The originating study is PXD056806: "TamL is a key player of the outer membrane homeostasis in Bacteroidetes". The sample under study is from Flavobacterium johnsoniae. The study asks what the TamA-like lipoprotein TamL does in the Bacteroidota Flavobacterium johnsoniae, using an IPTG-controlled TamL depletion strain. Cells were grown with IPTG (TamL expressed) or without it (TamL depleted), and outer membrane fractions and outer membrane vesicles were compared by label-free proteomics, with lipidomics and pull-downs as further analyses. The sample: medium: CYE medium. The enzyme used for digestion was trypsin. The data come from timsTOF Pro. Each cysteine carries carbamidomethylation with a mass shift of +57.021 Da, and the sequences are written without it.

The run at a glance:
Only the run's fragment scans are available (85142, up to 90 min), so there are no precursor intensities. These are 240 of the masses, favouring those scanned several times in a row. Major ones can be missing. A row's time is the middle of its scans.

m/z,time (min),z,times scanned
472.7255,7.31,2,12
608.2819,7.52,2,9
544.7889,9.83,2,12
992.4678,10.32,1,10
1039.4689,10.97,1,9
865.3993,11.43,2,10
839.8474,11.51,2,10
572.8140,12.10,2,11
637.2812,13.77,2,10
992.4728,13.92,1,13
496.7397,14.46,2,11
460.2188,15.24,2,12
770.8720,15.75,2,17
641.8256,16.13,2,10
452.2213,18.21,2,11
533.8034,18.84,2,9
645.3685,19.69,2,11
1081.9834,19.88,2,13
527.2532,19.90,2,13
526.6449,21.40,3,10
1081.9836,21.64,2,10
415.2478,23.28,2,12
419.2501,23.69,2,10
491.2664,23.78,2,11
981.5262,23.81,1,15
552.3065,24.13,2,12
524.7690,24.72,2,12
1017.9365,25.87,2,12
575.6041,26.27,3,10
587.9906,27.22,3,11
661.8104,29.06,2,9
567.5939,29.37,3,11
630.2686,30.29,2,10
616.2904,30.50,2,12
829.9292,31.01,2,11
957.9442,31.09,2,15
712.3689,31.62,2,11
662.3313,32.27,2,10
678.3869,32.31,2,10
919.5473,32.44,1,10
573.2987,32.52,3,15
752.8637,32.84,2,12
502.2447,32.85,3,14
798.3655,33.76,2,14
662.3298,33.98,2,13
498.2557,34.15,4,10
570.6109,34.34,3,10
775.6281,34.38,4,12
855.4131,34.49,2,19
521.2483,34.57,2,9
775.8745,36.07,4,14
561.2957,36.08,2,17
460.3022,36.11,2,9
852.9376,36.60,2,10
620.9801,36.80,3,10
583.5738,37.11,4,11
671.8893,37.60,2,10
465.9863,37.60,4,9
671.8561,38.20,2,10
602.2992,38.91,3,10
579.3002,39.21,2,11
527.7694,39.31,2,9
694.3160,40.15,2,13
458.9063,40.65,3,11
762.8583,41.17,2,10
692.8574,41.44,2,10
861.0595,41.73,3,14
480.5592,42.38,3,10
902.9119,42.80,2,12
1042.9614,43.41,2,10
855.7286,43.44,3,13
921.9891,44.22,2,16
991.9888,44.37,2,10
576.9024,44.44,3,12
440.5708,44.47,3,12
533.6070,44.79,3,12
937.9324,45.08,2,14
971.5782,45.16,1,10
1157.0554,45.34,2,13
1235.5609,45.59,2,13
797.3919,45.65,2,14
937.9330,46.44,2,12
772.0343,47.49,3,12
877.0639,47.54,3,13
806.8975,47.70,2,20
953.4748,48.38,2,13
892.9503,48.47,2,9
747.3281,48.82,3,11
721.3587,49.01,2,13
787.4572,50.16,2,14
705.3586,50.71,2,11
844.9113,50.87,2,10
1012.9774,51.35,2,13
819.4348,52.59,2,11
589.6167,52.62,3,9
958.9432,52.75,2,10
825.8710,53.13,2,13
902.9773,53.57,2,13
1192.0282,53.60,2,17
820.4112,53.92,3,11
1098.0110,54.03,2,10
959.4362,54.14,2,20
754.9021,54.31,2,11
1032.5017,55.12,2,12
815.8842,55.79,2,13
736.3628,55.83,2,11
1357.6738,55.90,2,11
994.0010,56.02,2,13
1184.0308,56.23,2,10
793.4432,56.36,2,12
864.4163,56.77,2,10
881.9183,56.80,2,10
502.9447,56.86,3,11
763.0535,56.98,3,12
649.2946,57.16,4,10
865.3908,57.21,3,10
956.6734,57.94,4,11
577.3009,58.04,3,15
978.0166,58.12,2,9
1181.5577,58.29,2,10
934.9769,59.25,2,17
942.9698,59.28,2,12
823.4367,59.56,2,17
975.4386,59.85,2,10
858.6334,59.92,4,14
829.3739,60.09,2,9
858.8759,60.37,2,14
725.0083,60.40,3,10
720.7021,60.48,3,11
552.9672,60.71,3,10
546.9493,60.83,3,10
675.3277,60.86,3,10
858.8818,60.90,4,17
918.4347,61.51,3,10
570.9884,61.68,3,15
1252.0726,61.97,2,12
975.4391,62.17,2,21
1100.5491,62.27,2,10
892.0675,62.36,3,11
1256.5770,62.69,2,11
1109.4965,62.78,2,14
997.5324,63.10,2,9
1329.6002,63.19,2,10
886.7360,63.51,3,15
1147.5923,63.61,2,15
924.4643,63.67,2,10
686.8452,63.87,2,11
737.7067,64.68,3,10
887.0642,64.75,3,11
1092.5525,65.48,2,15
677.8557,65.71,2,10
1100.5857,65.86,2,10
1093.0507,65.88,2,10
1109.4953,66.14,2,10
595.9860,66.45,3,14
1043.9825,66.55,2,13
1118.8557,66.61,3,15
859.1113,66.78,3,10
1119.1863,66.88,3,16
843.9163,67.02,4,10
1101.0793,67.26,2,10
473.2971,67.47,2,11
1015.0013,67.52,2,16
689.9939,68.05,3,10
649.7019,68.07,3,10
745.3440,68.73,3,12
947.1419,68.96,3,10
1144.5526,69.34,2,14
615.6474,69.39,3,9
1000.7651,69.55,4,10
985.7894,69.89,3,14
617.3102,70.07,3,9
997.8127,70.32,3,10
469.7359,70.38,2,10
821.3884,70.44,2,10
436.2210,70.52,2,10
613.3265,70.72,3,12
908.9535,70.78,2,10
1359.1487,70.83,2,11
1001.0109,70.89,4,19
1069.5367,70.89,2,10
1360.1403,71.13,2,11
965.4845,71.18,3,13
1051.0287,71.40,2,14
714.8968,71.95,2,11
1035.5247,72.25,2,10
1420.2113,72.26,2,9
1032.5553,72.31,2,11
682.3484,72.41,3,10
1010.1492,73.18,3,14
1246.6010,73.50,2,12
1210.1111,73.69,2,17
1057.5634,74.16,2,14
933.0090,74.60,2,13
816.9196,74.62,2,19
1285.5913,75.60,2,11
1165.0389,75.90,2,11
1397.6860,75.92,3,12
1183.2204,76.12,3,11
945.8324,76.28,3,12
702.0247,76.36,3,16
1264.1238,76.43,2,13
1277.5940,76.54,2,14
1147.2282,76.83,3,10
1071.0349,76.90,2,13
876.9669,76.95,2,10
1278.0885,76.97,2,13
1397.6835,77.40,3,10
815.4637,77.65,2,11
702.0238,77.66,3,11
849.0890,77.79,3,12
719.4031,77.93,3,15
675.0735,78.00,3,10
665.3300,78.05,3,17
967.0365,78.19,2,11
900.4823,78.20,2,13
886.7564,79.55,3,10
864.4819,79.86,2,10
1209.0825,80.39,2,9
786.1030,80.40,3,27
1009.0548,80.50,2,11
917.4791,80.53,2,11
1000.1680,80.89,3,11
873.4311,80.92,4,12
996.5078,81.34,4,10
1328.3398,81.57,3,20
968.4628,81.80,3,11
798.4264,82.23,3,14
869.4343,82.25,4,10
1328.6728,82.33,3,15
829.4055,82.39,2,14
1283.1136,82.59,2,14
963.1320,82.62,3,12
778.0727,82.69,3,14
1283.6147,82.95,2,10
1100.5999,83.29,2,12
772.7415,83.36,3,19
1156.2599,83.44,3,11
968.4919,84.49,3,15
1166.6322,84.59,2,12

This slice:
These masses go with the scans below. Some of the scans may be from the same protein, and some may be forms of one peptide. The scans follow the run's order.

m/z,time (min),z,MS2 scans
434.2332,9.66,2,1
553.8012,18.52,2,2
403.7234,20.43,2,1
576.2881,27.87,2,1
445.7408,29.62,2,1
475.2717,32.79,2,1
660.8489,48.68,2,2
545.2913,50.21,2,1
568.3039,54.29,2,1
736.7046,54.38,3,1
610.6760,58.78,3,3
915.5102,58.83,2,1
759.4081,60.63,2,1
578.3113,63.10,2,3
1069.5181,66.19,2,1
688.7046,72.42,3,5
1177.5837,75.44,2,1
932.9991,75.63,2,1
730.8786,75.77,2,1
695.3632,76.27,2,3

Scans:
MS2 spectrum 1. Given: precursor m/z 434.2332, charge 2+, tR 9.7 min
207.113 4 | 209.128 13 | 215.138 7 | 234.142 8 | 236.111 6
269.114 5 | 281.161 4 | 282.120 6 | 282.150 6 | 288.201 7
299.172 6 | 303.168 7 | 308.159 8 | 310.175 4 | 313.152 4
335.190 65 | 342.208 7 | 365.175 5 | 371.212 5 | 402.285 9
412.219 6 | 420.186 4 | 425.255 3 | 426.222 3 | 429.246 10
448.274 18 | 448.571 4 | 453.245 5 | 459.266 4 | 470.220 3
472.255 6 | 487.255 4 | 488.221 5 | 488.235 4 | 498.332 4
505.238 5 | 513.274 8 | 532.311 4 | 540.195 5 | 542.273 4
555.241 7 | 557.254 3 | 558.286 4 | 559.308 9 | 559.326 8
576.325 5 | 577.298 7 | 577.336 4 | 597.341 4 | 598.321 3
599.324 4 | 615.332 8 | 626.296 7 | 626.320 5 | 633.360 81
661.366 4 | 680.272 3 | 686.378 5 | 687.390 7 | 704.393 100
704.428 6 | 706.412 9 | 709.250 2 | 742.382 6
Likeliest peptide: YAGQITSK, probability 0.99
Protein: Iron complex outermembrane recepter protein (SAMN05444388_113106, A0A1M5UDH3)
Annotation: 207.113 (a2); 215.138 (internal IT); 234.142 (y2); 299.172 (internal GQI); 335.190 (y3); 420.186 (b4); 448.274 (y4); 559.308 (y5-NH3); 576.325 (y5); 615.332 (y6-H2O); 633.360 (y6); 686.378 (y7-H2O); 704.393 (y7)

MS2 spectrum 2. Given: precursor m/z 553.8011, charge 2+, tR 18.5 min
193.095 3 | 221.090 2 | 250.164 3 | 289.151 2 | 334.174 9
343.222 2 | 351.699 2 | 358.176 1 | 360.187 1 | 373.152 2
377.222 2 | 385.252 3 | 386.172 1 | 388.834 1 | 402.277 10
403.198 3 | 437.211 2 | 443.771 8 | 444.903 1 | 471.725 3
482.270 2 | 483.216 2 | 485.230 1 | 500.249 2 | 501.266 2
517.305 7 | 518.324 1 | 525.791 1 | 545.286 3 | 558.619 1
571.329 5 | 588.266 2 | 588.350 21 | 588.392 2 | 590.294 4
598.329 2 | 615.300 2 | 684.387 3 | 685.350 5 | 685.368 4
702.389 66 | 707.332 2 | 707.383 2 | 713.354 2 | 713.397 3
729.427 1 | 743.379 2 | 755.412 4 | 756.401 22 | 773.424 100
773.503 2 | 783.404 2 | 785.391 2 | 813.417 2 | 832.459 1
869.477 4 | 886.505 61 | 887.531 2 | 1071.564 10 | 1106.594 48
Likeliest peptide: GYLANADKVR, probability 0.99
Protein: Iron complex outermembrane recepter protein (SAMN05444388_113106, A0A1M5UDH3)
Annotation: 193.095 (a2); 221.090 (b2); 334.174 (b3); 351.699 (y6²⁺); 385.252 (y3-NH3); 402.277 (y3); 517.305 (y4); 545.286 (prec-NH3²⁺); 571.329 (y5-NH3); 588.350 (y5); 590.294 (b6); 684.387 (y6-H2O); 685.368 (y6-NH3); 702.389 (y6); 755.412 (y7-H2O); 756.401 (y7-NH3); 773.424 (y7); 869.477 (y8-NH3); 886.505 (y8); 1106.594 (prec)

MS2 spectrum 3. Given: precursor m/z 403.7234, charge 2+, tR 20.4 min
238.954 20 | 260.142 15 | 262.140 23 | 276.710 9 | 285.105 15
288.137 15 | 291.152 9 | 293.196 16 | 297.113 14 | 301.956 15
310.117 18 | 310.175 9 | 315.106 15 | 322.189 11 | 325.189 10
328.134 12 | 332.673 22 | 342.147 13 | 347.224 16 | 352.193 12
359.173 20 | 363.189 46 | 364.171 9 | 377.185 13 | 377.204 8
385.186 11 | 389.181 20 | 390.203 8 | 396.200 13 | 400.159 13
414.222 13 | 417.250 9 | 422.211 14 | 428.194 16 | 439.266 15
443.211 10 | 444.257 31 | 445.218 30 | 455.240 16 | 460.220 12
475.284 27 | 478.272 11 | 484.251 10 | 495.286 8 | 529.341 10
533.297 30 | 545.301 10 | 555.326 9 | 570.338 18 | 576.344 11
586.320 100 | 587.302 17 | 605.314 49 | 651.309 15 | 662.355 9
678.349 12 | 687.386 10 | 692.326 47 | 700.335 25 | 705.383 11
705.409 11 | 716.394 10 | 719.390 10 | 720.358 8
Likeliest peptide: unknown

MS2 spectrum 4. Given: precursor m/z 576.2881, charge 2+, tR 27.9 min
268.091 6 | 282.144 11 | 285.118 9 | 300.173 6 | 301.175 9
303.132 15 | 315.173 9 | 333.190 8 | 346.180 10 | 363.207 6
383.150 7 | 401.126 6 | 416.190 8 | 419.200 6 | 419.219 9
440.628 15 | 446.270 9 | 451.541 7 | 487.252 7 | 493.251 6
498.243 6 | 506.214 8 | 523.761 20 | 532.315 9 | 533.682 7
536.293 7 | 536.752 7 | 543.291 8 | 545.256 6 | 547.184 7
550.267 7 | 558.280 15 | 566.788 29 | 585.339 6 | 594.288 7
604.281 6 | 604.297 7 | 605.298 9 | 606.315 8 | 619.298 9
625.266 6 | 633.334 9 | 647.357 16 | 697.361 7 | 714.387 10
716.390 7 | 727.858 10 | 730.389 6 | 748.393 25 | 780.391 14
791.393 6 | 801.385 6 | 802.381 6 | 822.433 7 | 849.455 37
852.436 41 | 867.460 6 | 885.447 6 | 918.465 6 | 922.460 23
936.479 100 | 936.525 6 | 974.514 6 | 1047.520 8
Likeliest peptide: SQSTTSNLWK, probability 0.99
Protein: Iron complex outermembrane recepter protein (SAMN05444388_113106, A0A1M5UDH3)
Annotation: 285.118 (b3-H2O); 303.132 (b3); 315.173 (y5-H2O²⁺); 333.190 (y2); 446.270 (y3); 523.761 (y9-H2O²⁺); 543.291 (y4-NH3); 647.357 (y5); 730.389 (y6-H2O); 748.393 (y6); 801.385 (b8-H2O); 849.455 (y7); 918.465 (y8-H2O); 936.479 (y8); 1047.520 (y9-NH3)

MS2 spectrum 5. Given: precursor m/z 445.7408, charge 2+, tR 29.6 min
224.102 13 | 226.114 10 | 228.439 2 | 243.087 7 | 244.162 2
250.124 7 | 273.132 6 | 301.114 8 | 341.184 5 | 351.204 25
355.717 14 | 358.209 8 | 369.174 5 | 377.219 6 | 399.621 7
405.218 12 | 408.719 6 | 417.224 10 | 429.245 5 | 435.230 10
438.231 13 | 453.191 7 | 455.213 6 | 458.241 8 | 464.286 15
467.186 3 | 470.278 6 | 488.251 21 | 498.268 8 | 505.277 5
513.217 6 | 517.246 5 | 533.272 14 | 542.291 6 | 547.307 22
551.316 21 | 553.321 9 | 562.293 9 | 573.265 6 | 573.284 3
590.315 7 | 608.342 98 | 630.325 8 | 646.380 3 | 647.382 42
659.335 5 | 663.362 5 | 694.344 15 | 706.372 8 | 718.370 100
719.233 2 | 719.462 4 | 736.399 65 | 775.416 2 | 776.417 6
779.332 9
Likeliest peptide: GPQGSLFGK, probability 0.99
Protein: Iron complex outermembrane recepter protein (SAMN05444388_113106, A0A1M5UDH3)
Annotation: 351.204 (y3); 408.719 (y8-NH3²⁺); 417.224 (y8²⁺); 464.286 (y4); 551.316 (y5); 608.342 (y6); 630.325 (internal PQGSLF); 736.399 (y7)

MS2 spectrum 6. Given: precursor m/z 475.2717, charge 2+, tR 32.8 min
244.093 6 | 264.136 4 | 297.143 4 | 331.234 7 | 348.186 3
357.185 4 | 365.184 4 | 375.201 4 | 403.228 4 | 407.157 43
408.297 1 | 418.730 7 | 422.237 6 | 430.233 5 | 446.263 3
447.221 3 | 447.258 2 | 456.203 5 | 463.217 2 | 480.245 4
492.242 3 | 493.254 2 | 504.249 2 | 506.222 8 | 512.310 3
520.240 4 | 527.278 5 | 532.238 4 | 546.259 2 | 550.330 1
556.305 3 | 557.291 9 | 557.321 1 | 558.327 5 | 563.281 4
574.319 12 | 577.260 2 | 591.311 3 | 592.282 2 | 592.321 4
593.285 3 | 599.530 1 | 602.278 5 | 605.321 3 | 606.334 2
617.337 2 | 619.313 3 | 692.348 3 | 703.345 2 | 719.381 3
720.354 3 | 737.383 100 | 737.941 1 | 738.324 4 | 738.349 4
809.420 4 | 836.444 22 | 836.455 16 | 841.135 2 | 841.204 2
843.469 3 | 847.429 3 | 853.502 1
Likeliest peptide: IVYQDLAK, probability 0.99
Protein: 2,3-bisphosphoglycerate-independent phosphoglycerate mutase (gpmI, A5FJ26)
Annotation: 244.093 (internal QD); 331.234 (y3); 407.157 (internal YQD); 418.730 (y7²⁺); 446.263 (y4); 506.222 (internal VYQD); 520.240 (internal YQDL); 556.305 (y5-H2O); 557.291 (y5-NH3); 574.319 (y5); 591.311 (a5); 602.278 (b5-NH3); 619.313 (b5); 719.381 (y6-H2O); 720.354 (y6-NH3); 737.383 (y6); 836.455 (y7)

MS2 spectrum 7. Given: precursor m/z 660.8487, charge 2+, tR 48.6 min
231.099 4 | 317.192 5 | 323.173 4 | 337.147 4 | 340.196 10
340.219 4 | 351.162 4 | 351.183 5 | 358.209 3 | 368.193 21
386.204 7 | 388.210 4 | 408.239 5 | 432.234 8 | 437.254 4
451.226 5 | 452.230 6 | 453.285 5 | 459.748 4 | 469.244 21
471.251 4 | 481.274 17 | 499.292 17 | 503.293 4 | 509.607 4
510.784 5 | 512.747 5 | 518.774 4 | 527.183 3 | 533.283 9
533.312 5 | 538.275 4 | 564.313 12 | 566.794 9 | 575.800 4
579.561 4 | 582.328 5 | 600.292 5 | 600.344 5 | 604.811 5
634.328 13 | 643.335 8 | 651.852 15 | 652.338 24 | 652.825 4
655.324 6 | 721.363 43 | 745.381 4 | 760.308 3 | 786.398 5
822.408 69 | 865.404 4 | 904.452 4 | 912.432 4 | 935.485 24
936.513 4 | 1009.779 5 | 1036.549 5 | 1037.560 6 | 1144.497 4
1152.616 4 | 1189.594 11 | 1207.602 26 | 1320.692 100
Likeliest peptide: IGGGTLTSTTAWR, probability 0.99
Protein: Iron complex outermembrane recepter protein (SAMN05444388_113106, A0A1M5UDH3)
Annotation: 358.209 (a5); 368.193 (b5-H2O); 386.204 (b5); 432.234 (y3); 481.274 (b6-H2O); 499.292 (b6); 518.774 (y9²⁺); 533.283 (y4); 538.275 (y10-H2O²⁺); 566.794 (y11-H2O²⁺); 575.800 (y11²⁺); 582.328 (b7-H2O); 600.344 (b7); 634.328 (y5); 651.852 (prec-H2O²⁺); 652.338 (prec-NH3²⁺); 721.363 (y6); 822.408 (y7); 935.485 (y8); 1036.549 (y9); 1037.560 (y9+i); 1189.594 (y12-H2O); 1207.602 (y12); 1320.692 (prec)

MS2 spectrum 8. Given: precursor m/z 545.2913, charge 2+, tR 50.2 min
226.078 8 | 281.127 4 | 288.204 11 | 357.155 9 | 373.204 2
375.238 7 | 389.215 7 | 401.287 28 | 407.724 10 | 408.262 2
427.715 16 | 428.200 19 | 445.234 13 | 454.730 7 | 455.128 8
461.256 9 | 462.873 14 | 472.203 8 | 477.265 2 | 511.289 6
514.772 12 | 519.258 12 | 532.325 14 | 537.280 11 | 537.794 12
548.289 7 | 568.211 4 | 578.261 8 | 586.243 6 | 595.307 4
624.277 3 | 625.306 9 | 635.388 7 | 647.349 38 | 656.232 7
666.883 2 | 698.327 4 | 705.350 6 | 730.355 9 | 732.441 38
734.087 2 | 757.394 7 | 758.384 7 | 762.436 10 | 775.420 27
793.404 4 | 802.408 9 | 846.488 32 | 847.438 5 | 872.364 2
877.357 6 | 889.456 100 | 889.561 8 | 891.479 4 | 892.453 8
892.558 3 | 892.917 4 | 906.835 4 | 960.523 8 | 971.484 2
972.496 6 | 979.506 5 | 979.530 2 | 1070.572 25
Likeliest peptide: SINQDMLLR, probability 0.99
Protein: Membrane fusion protein, cobalt-zinc-cadmium efflux system (SAMN05444388_1217, A0A1M5VXF2)
Annotation: 288.204 (y2); 401.287 (y3); 445.234 (y7²⁺); 532.325 (y4); 647.349 (y5); 757.394 (y6-H2O); 758.384 (y6-NH3); 775.420 (y6); 889.456 (y7)
Looks chimeric with: QNNPFLISR/2 at m/z 544.80, with 357.155 (b3); 375.238 (y3); 635.388 (y5); 732.441 (y6); 846.488 (y7); 960.523 (y8)

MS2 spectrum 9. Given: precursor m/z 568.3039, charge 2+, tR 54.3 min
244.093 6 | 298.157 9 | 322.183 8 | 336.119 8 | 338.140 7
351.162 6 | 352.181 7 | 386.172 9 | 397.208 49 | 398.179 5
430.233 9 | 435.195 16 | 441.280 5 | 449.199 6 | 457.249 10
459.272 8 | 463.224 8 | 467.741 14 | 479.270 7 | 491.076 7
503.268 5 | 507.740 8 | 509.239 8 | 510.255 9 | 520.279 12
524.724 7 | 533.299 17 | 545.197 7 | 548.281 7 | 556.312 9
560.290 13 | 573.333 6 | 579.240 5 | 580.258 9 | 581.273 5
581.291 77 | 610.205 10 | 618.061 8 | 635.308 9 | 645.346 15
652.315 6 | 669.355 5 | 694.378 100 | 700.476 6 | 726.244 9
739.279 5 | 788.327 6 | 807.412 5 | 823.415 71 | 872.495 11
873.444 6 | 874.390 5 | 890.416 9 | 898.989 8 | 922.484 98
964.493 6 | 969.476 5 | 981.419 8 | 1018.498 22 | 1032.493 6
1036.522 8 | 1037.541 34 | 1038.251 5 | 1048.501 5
Likeliest peptide: VNVELGDYVK, probability 0.99
Protein: Membrane fusion protein, cobalt-zinc-cadmium efflux system (SAMN05444388_1217, A0A1M5VXF2)
Annotation: 336.119 (internal GDY); 449.199 (internal LGDY); 510.255 (y9-NH3²⁺); 581.291 (y5); 694.378 (y6); 823.415 (y7); 890.416 (b8); 922.484 (y8); 1036.522 (y9)

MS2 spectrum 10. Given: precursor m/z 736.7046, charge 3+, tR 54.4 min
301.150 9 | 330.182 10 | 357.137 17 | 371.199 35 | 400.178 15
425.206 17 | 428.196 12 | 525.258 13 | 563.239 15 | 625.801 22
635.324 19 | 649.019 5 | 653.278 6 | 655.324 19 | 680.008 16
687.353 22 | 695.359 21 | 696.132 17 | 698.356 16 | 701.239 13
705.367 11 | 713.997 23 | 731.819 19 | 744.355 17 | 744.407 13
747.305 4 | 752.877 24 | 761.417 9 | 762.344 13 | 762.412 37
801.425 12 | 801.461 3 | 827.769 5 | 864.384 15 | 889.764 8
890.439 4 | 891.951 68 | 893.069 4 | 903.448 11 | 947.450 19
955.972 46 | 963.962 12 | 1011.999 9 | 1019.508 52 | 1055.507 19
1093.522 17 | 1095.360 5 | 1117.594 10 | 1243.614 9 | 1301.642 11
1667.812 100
Likeliest peptide: VAQELYDGKLNSESDVLEAK, probability 0.90
Protein: Membrane fusion protein, cobalt-zinc-cadmium efflux system (SAMN05444388_1217, A0A1M5VXF2)
Annotation: 301.150 (internal DGK); 680.008 (y18³⁺); 695.359 (y13²⁺); 744.355 (y14-NH3²⁺); 752.877 (y14²⁺); 761.417 (y7); 890.439 (y8); 1019.508 (y18²⁺); 1117.594 (b10); 1301.642 (b12-NH3); 1667.812 (y15)

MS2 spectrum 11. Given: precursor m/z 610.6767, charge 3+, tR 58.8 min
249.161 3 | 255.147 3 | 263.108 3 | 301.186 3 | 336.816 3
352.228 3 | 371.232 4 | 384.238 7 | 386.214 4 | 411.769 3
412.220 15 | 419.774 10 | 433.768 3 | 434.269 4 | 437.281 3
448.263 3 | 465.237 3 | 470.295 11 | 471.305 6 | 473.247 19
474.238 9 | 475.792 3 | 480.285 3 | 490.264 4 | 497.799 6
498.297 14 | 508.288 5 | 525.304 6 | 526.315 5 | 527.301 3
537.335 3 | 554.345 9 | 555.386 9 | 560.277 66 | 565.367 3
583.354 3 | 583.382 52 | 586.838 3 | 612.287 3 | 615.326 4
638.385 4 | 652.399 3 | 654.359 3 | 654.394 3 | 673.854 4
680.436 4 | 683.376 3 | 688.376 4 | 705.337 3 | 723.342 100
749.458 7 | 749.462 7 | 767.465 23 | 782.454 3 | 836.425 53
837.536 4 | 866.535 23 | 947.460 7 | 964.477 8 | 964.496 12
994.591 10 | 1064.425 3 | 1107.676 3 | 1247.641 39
Likeliest peptide: IKELVPSVQLYSSNPR, probability 0.99
Protein: Iron complex outermembrane recepter protein (SAMN05444388_113106, A0A1M5UDH3)
Annotation: 255.147 (y2-NH3); 371.232 (b3); 384.238 (b7²⁺); 386.214 (y3); 412.220 (internal PSVQ); 433.768 (b8²⁺); 470.295 (internal KELV); 473.247 (y4); 474.238 (y8-NH3²⁺); 497.799 (b9²⁺); 525.304 (internal PSVQL); 554.345 (b10²⁺); 555.386 (a5); 560.277 (y5); 565.367 (b5-H2O); 583.382 (b5); 615.326 (y11-H2O²⁺); 673.854 (y12²⁺); 680.436 (b6); 705.337 (y6-H2O); 723.342 (y6); 749.458 (b7-H2O); 767.465 (b7); 836.425 (y7); 866.535 (b8); 947.460 (y8-NH3); 964.477 (y8); 994.591 (b9); 1107.676 (b10); 1247.641 (y11)

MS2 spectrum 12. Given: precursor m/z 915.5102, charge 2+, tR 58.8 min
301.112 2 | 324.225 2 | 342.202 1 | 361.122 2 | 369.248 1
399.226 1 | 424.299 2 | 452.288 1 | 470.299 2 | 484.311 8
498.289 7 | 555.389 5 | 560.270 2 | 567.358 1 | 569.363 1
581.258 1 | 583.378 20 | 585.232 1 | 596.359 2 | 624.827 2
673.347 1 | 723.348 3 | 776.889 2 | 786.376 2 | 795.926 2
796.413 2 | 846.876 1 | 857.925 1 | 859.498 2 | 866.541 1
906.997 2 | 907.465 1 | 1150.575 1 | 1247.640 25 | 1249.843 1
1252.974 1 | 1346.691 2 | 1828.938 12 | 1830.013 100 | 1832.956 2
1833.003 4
The same neutral mass as scan 11, in a different charge state and at about the same time. Shared peaks include that scan's b5, b8, y5, y6 and y11.
Likeliest peptide: IKELVPSVQLYSSNPR, probability 0.90
Protein: Iron complex outermembrane recepter protein (SAMN05444388_113106, A0A1M5UDH3)
Annotation: 342.202 (internal ELV); 484.311 (b4); 560.270 (y5); 583.378 (b5); 723.348 (y6); 866.541 (b8); 906.997 (prec-NH3²⁺); 1150.575 (y10); 1247.640 (y11); 1346.691 (y12); 1830.013 (prec)

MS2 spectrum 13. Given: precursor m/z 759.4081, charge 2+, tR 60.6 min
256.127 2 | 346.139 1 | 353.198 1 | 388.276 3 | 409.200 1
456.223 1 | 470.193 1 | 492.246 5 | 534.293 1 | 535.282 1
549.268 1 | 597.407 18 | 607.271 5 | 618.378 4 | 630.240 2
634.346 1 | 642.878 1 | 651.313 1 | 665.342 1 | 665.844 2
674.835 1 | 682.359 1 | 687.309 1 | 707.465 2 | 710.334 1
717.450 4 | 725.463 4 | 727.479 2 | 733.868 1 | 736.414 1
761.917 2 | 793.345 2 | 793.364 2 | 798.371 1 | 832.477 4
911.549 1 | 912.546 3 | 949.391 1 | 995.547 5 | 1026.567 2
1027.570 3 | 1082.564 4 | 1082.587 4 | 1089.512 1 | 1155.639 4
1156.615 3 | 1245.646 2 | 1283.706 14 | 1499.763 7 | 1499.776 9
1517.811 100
Likeliest peptide: FSKEDWQPILVR, probability 0.90
Protein: Hypothetical lipoprotein (Fjoh_2192, A5FHU7)
Annotation: 492.246 (b4); 597.407 (y5); 607.271 (b5); 725.463 (y6); 793.345 (b6); 911.549 (y7); 1026.567 (y8); 1027.570 (y8+i); 1283.706 (y10); 1517.811 (prec)

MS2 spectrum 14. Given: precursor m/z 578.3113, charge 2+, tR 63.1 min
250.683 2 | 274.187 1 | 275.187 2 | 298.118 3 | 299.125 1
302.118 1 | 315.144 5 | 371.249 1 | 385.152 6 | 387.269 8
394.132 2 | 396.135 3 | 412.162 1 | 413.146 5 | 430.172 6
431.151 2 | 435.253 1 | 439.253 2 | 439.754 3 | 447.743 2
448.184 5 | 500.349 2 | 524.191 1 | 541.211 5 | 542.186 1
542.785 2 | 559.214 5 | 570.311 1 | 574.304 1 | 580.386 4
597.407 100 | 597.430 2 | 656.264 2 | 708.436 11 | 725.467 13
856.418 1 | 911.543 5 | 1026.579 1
Against scan 13, this peptide measures about 362.19 Da lighter. The peaks in common include scan 13's y5, y6, y7 and y8. Moved by the same mass: that scan's b6 to 431.151 (b3 here).
Likeliest peptide: EDWQPILVR, probability 0.99
Protein: Hypothetical lipoprotein (Fjoh_2192, A5FHU7)
Annotation: 250.683 (y4²⁺); 274.187 (y2); 315.144 (internal WQ); 387.269 (y3); 413.146 (b3-H2O); 430.172 (internal DWQ); 431.151 (b3); 500.349 (y4); 541.211 (b4-H2O); 542.186 (b4-NH3); 559.214 (b4); 580.386 (y5-NH3); 597.407 (y5); 656.264 (b5); 708.436 (y6-NH3); 725.467 (y6); 911.543 (y7); 1026.579 (y8)

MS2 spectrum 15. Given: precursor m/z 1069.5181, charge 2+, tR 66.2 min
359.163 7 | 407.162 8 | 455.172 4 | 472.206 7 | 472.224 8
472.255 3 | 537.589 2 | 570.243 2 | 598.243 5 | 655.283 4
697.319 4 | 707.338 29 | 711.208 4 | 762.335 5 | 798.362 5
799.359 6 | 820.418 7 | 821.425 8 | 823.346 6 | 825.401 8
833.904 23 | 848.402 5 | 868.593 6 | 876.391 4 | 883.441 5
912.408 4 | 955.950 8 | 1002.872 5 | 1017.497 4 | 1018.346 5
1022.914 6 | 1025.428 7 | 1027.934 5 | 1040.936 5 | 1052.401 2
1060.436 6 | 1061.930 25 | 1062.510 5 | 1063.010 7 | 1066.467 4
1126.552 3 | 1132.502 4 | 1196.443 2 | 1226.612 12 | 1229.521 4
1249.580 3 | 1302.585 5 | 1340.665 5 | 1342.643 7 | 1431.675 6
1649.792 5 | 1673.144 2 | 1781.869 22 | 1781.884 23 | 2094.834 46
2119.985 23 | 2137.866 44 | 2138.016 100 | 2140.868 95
Likeliest peptide: EVENPQTNTSFALSDNMLK, probability 0.90
Protein: Membrane fusion protein, cobalt-zinc-cadmium efflux system (SAMN05444388_1217, A0A1M5VXF2)
Annotation: 455.172 (b4-NH3); 472.206 (b4); 697.319 (b6); 707.338 (y6); 798.362 (b7); 820.418 (y7); 825.401 (y15-NH3²⁺); 833.904 (y15²⁺); 912.408 (b8); 1226.612 (y11); 1229.521 (b11-H2O); 1340.665 (y12); 1431.675 (b13); 1649.792 (y15-NH3); 2138.016 (prec)

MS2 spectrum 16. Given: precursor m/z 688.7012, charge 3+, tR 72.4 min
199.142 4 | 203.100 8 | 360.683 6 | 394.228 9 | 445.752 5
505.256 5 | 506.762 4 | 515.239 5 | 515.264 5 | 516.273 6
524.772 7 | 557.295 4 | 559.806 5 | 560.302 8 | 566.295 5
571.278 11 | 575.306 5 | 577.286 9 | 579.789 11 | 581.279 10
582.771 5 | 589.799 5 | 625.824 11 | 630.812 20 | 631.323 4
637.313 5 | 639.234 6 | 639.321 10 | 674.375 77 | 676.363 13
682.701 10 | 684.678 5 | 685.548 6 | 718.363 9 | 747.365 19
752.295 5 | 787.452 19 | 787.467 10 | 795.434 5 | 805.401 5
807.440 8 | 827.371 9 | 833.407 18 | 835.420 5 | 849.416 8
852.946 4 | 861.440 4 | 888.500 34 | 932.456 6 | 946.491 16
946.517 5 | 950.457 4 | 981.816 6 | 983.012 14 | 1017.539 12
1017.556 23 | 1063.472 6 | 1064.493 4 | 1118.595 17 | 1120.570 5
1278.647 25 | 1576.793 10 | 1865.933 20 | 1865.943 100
Likeliest peptide: VVYNKDNITETLGEVLEK, probability 0.99
Protein: 2,3-bisphosphoglycerate-independent phosphoglycerate mutase (gpmI, A5FJ26)
Annotation: 199.142 (b2); 394.228 (y7²⁺); 515.264 (b9-H2O²⁺); 559.806 (y10²⁺); 579.789 (b10-H2O²⁺); 630.812 (b11-NH3²⁺); 639.321 (b11²⁺); 674.375 (y6); 682.701 (prec-H2O³⁺); 787.452 (y7); 833.407 (b7); 888.500 (y8); 946.491 (b8); 983.012 (y17²⁺); 1017.539 (y9); 1118.595 (y10); 1576.793 (b14); 1865.943 (y16)

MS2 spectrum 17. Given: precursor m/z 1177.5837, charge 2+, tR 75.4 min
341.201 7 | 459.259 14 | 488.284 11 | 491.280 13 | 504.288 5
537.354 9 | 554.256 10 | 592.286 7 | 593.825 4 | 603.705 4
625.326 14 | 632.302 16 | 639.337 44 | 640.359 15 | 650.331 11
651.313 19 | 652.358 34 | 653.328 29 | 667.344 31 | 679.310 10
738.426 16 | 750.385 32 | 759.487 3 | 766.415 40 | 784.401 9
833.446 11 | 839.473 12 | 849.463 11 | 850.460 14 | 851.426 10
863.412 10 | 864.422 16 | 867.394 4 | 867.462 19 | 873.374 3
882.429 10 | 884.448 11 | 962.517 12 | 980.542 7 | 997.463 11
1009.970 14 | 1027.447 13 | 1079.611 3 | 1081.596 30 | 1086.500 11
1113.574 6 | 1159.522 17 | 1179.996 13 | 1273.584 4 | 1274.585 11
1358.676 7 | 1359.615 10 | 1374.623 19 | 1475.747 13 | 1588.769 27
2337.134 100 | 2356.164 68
Likeliest peptide: LNLYYVTLTNYDETYQNVK, probability 0.99
Protein: 2,3-bisphosphoglycerate-independent phosphoglycerate mutase (gpmI, A5FJ26)
Annotation: 488.284 (y4); 504.288 (b4); 650.331 (b5-NH3); 667.344 (b5); 679.310 (y11-NH3²⁺); 766.415 (b6); 839.473 (a7); 849.463 (b7-H2O); 863.412 (y7-H2O); 864.422 (y7-NH3); 867.462 (b7); 962.517 (b8-H2O); 980.542 (b8); 1081.596 (b9); 1159.522 (y9); 1273.584 (y10); 1358.676 (b11); 1374.623 (y11); 1588.769 (y13)

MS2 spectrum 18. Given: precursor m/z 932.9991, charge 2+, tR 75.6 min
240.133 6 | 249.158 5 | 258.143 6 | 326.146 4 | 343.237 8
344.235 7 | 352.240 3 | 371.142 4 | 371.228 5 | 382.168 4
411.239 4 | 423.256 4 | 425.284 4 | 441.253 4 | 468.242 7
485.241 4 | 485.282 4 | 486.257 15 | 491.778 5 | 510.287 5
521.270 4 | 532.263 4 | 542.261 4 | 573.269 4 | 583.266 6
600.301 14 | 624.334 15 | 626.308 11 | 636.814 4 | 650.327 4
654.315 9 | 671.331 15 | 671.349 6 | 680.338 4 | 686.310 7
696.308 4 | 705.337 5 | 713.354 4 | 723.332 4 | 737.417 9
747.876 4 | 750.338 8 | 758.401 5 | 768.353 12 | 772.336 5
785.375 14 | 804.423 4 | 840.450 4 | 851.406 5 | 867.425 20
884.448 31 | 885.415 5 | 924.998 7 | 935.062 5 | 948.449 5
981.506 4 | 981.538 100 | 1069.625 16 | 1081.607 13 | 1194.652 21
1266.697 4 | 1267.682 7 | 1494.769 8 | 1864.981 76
Likeliest peptide: VSAIDNANVPFINSLYK, probability 0.99
Protein: 2,3-bisphosphoglycerate-independent phosphoglycerate mutase (gpmI, A5FJ26)
Annotation: 240.133 (b3-H2O); 258.143 (b3); 371.228 (b4); 423.256 (y3); 468.242 (b5-H2O); 486.257 (b5); 510.287 (y4); 583.266 (b6-NH3); 600.301 (b6); 624.334 (y5); 654.315 (b7-NH3); 671.331 (b7); 737.417 (y6); 747.876 (y13²⁺); 768.353 (b8-NH3); 785.375 (b8); 804.423 (y14²⁺); 867.425 (b9-NH3); 884.448 (b9); 981.506 (b10); 981.538 (y8); 1194.652 (y10); 1494.769 (y13); 1864.981 (prec)

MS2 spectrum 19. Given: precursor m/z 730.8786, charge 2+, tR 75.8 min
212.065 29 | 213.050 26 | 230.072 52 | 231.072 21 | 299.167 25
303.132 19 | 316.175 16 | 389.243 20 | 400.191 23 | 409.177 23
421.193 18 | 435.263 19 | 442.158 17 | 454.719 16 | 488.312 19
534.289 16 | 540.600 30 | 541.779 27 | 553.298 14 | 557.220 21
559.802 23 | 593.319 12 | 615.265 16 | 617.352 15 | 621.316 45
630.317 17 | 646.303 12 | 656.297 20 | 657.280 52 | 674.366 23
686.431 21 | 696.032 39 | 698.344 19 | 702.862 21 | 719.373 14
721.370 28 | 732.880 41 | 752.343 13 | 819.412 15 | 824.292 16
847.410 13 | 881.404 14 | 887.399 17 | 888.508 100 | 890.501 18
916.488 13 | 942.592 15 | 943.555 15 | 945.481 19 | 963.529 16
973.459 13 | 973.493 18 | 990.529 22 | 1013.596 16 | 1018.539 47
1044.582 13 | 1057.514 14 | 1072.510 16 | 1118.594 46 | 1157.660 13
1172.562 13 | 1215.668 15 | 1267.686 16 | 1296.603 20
Relative to scan 16, this peptide measures about 603.34 Da lighter. Shared peaks include scan 16's y6, y8, y10 and y10²⁺. Moved by the same mass: scan 16's b14 to 973.459 (b9 here).
Likeliest peptide: DNITETLGEVLEK, probability 0.99
Protein: 2,3-bisphosphoglycerate-independent phosphoglycerate mutase (gpmI, A5FJ26)
Annotation: 212.065 (b2-H2O); 213.050 (b2-NH3); 389.243 (y3); 488.312 (y4); 559.802 (y10²⁺); 617.352 (y5); 656.297 (b6-H2O); 657.280 (b6-NH3); 674.366 (y6); 888.508 (y8); 973.459 (b9); 1072.510 (b10); 1118.594 (y10)

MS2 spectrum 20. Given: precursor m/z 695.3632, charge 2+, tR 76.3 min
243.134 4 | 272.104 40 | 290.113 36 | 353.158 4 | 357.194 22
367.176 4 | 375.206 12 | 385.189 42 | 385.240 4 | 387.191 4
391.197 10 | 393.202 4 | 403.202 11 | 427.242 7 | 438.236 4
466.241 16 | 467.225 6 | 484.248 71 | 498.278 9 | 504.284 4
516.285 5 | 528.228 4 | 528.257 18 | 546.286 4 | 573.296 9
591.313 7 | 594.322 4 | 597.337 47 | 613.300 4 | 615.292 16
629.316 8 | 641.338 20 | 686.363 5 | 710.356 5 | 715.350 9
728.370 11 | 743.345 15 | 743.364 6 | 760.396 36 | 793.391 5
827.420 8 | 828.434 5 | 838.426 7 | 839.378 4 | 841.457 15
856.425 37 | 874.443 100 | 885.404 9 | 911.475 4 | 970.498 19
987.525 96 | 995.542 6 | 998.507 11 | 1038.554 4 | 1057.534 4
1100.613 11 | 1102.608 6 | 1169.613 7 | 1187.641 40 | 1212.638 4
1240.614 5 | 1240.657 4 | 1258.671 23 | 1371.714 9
Likeliest peptide: MASIINYIHSQL, probability 0.99
Protein: Hypothetical lipoprotein (Fjoh_2192, A5FHU7)
Annotation: 243.134 (y2-NH3); 272.104 (b3-H2O); 290.113 (b3); 353.158 (internal HSQ); 375.206 (a4); 385.189 (b4-H2O); 391.197 (internal INY); 403.202 (b4); 466.241 (y4-H2O); 467.225 (y4-NH3); 484.248 (y4); 498.278 (b5-H2O); 504.284 (internal IINY); 516.285 (b5); 528.257 (internal NYIH); 594.322 (y10²⁺); 597.337 (y5); 613.300 (b6-NH3); 686.363 (prec-H2O²⁺); 743.364 (y6-NH3); 760.396 (y6); 793.391 (b7); 856.425 (y7-H2O); 874.443 (y7); 970.498 (y8-NH3); 987.525 (y8); 1100.613 (y9); 1169.613 (y10-H2O); 1187.641 (y10); 1240.614 (b11-H2O); 1240.657 (y11-H2O); 1258.671 (y11)

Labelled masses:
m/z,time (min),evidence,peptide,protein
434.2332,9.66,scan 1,YAGQITSK,Iron complex outermembrane recepter protein (A0A1M5UDH3)
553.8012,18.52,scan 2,GYLANADKVR,Iron complex outermembrane recepter protein (A0A1M5UDH3)
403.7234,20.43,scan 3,unknown,-
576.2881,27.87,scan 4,SQSTTSNLWK,Iron complex outermembrane recepter protein (A0A1M5UDH3)
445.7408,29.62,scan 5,GPQGSLFGK,Iron complex outermembrane recepter protein (A0A1M5UDH3)
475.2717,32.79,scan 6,IVYQDLAK,gpmI
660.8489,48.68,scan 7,IGGGTLTSTTAWR,Iron complex outermembrane recepter protein (A0A1M5UDH3)
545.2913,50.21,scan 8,SINQDMLLR,"Membrane fusion protein, cobalt-zinc-cadmium efflux system (A0A1M5VXF2)"
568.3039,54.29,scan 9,VNVELGDYVK,"Membrane fusion protein, cobalt-zinc-cadmium efflux system (A0A1M5VXF2)"
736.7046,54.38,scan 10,VAQELYDGKLNSESDVLEAK,"Membrane fusion protein, cobalt-zinc-cadmium efflux system (A0A1M5VXF2)"
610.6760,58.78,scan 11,IKELVPSVQLYSSNPR,Iron complex outermembrane recepter protein (A0A1M5UDH3)
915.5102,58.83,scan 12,IKELVPSVQLYSSNPR,Iron complex outermembrane recepter protein (A0A1M5UDH3)
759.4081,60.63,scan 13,FSKEDWQPILVR,Hypothetical lipoprotein (A5FHU7)
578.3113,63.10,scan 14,EDWQPILVR,Hypothetical lipoprotein (A5FHU7)
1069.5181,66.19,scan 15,EVENPQTNTSFALSDNMLK,"Membrane fusion protein, cobalt-zinc-cadmium efflux system (A0A1M5VXF2)"
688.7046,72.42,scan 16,VVYNKDNITETLGEVLEK,gpmI
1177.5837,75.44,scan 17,LNLYYVTLTNYDETYQNVK,gpmI
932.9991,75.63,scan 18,VSAIDNANVPFINSLYK,gpmI
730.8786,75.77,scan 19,DNITETLGEVLEK,gpmI
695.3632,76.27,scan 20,MASIINYIHSQL,Hypothetical lipoprotein (A5FHU7)

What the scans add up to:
- Scans 1, 2, 4, 5, 7, 11 and 12: 6 peptides of Iron complex outermembrane recepter protein (SAMN05444388_113106, A0A1M5UDH3). These scans cover residues 143-158, 212-220, 388-400, 436-443, 473-482 and 668-677 of its 848 residues.
- Scans 6, 16, 17, 18 and 19: 5 peptides of 2,3-bisphosphoglycerate-independent phosphoglycerate mutase (gpmI, A5FJ26). These scans cover residues 21-37, 73-80 and 283-319 of its 505 residues.
- Scans 8, 9, 10 and 15: 4 peptides of Membrane fusion protein, cobalt-zinc-cadmium efflux system (SAMN05444388_1217, A0A1M5VXF2). These scans cover residues 22-40, 83-92, 128-147 and 189-197 of its 361 residues.
- Scans 13, 14 and 20: 3 peptides of Hypothetical lipoprotein (Fjoh_2192, A5FHU7). These scans cover residues 68-79 and 91-102 of its 102 residues.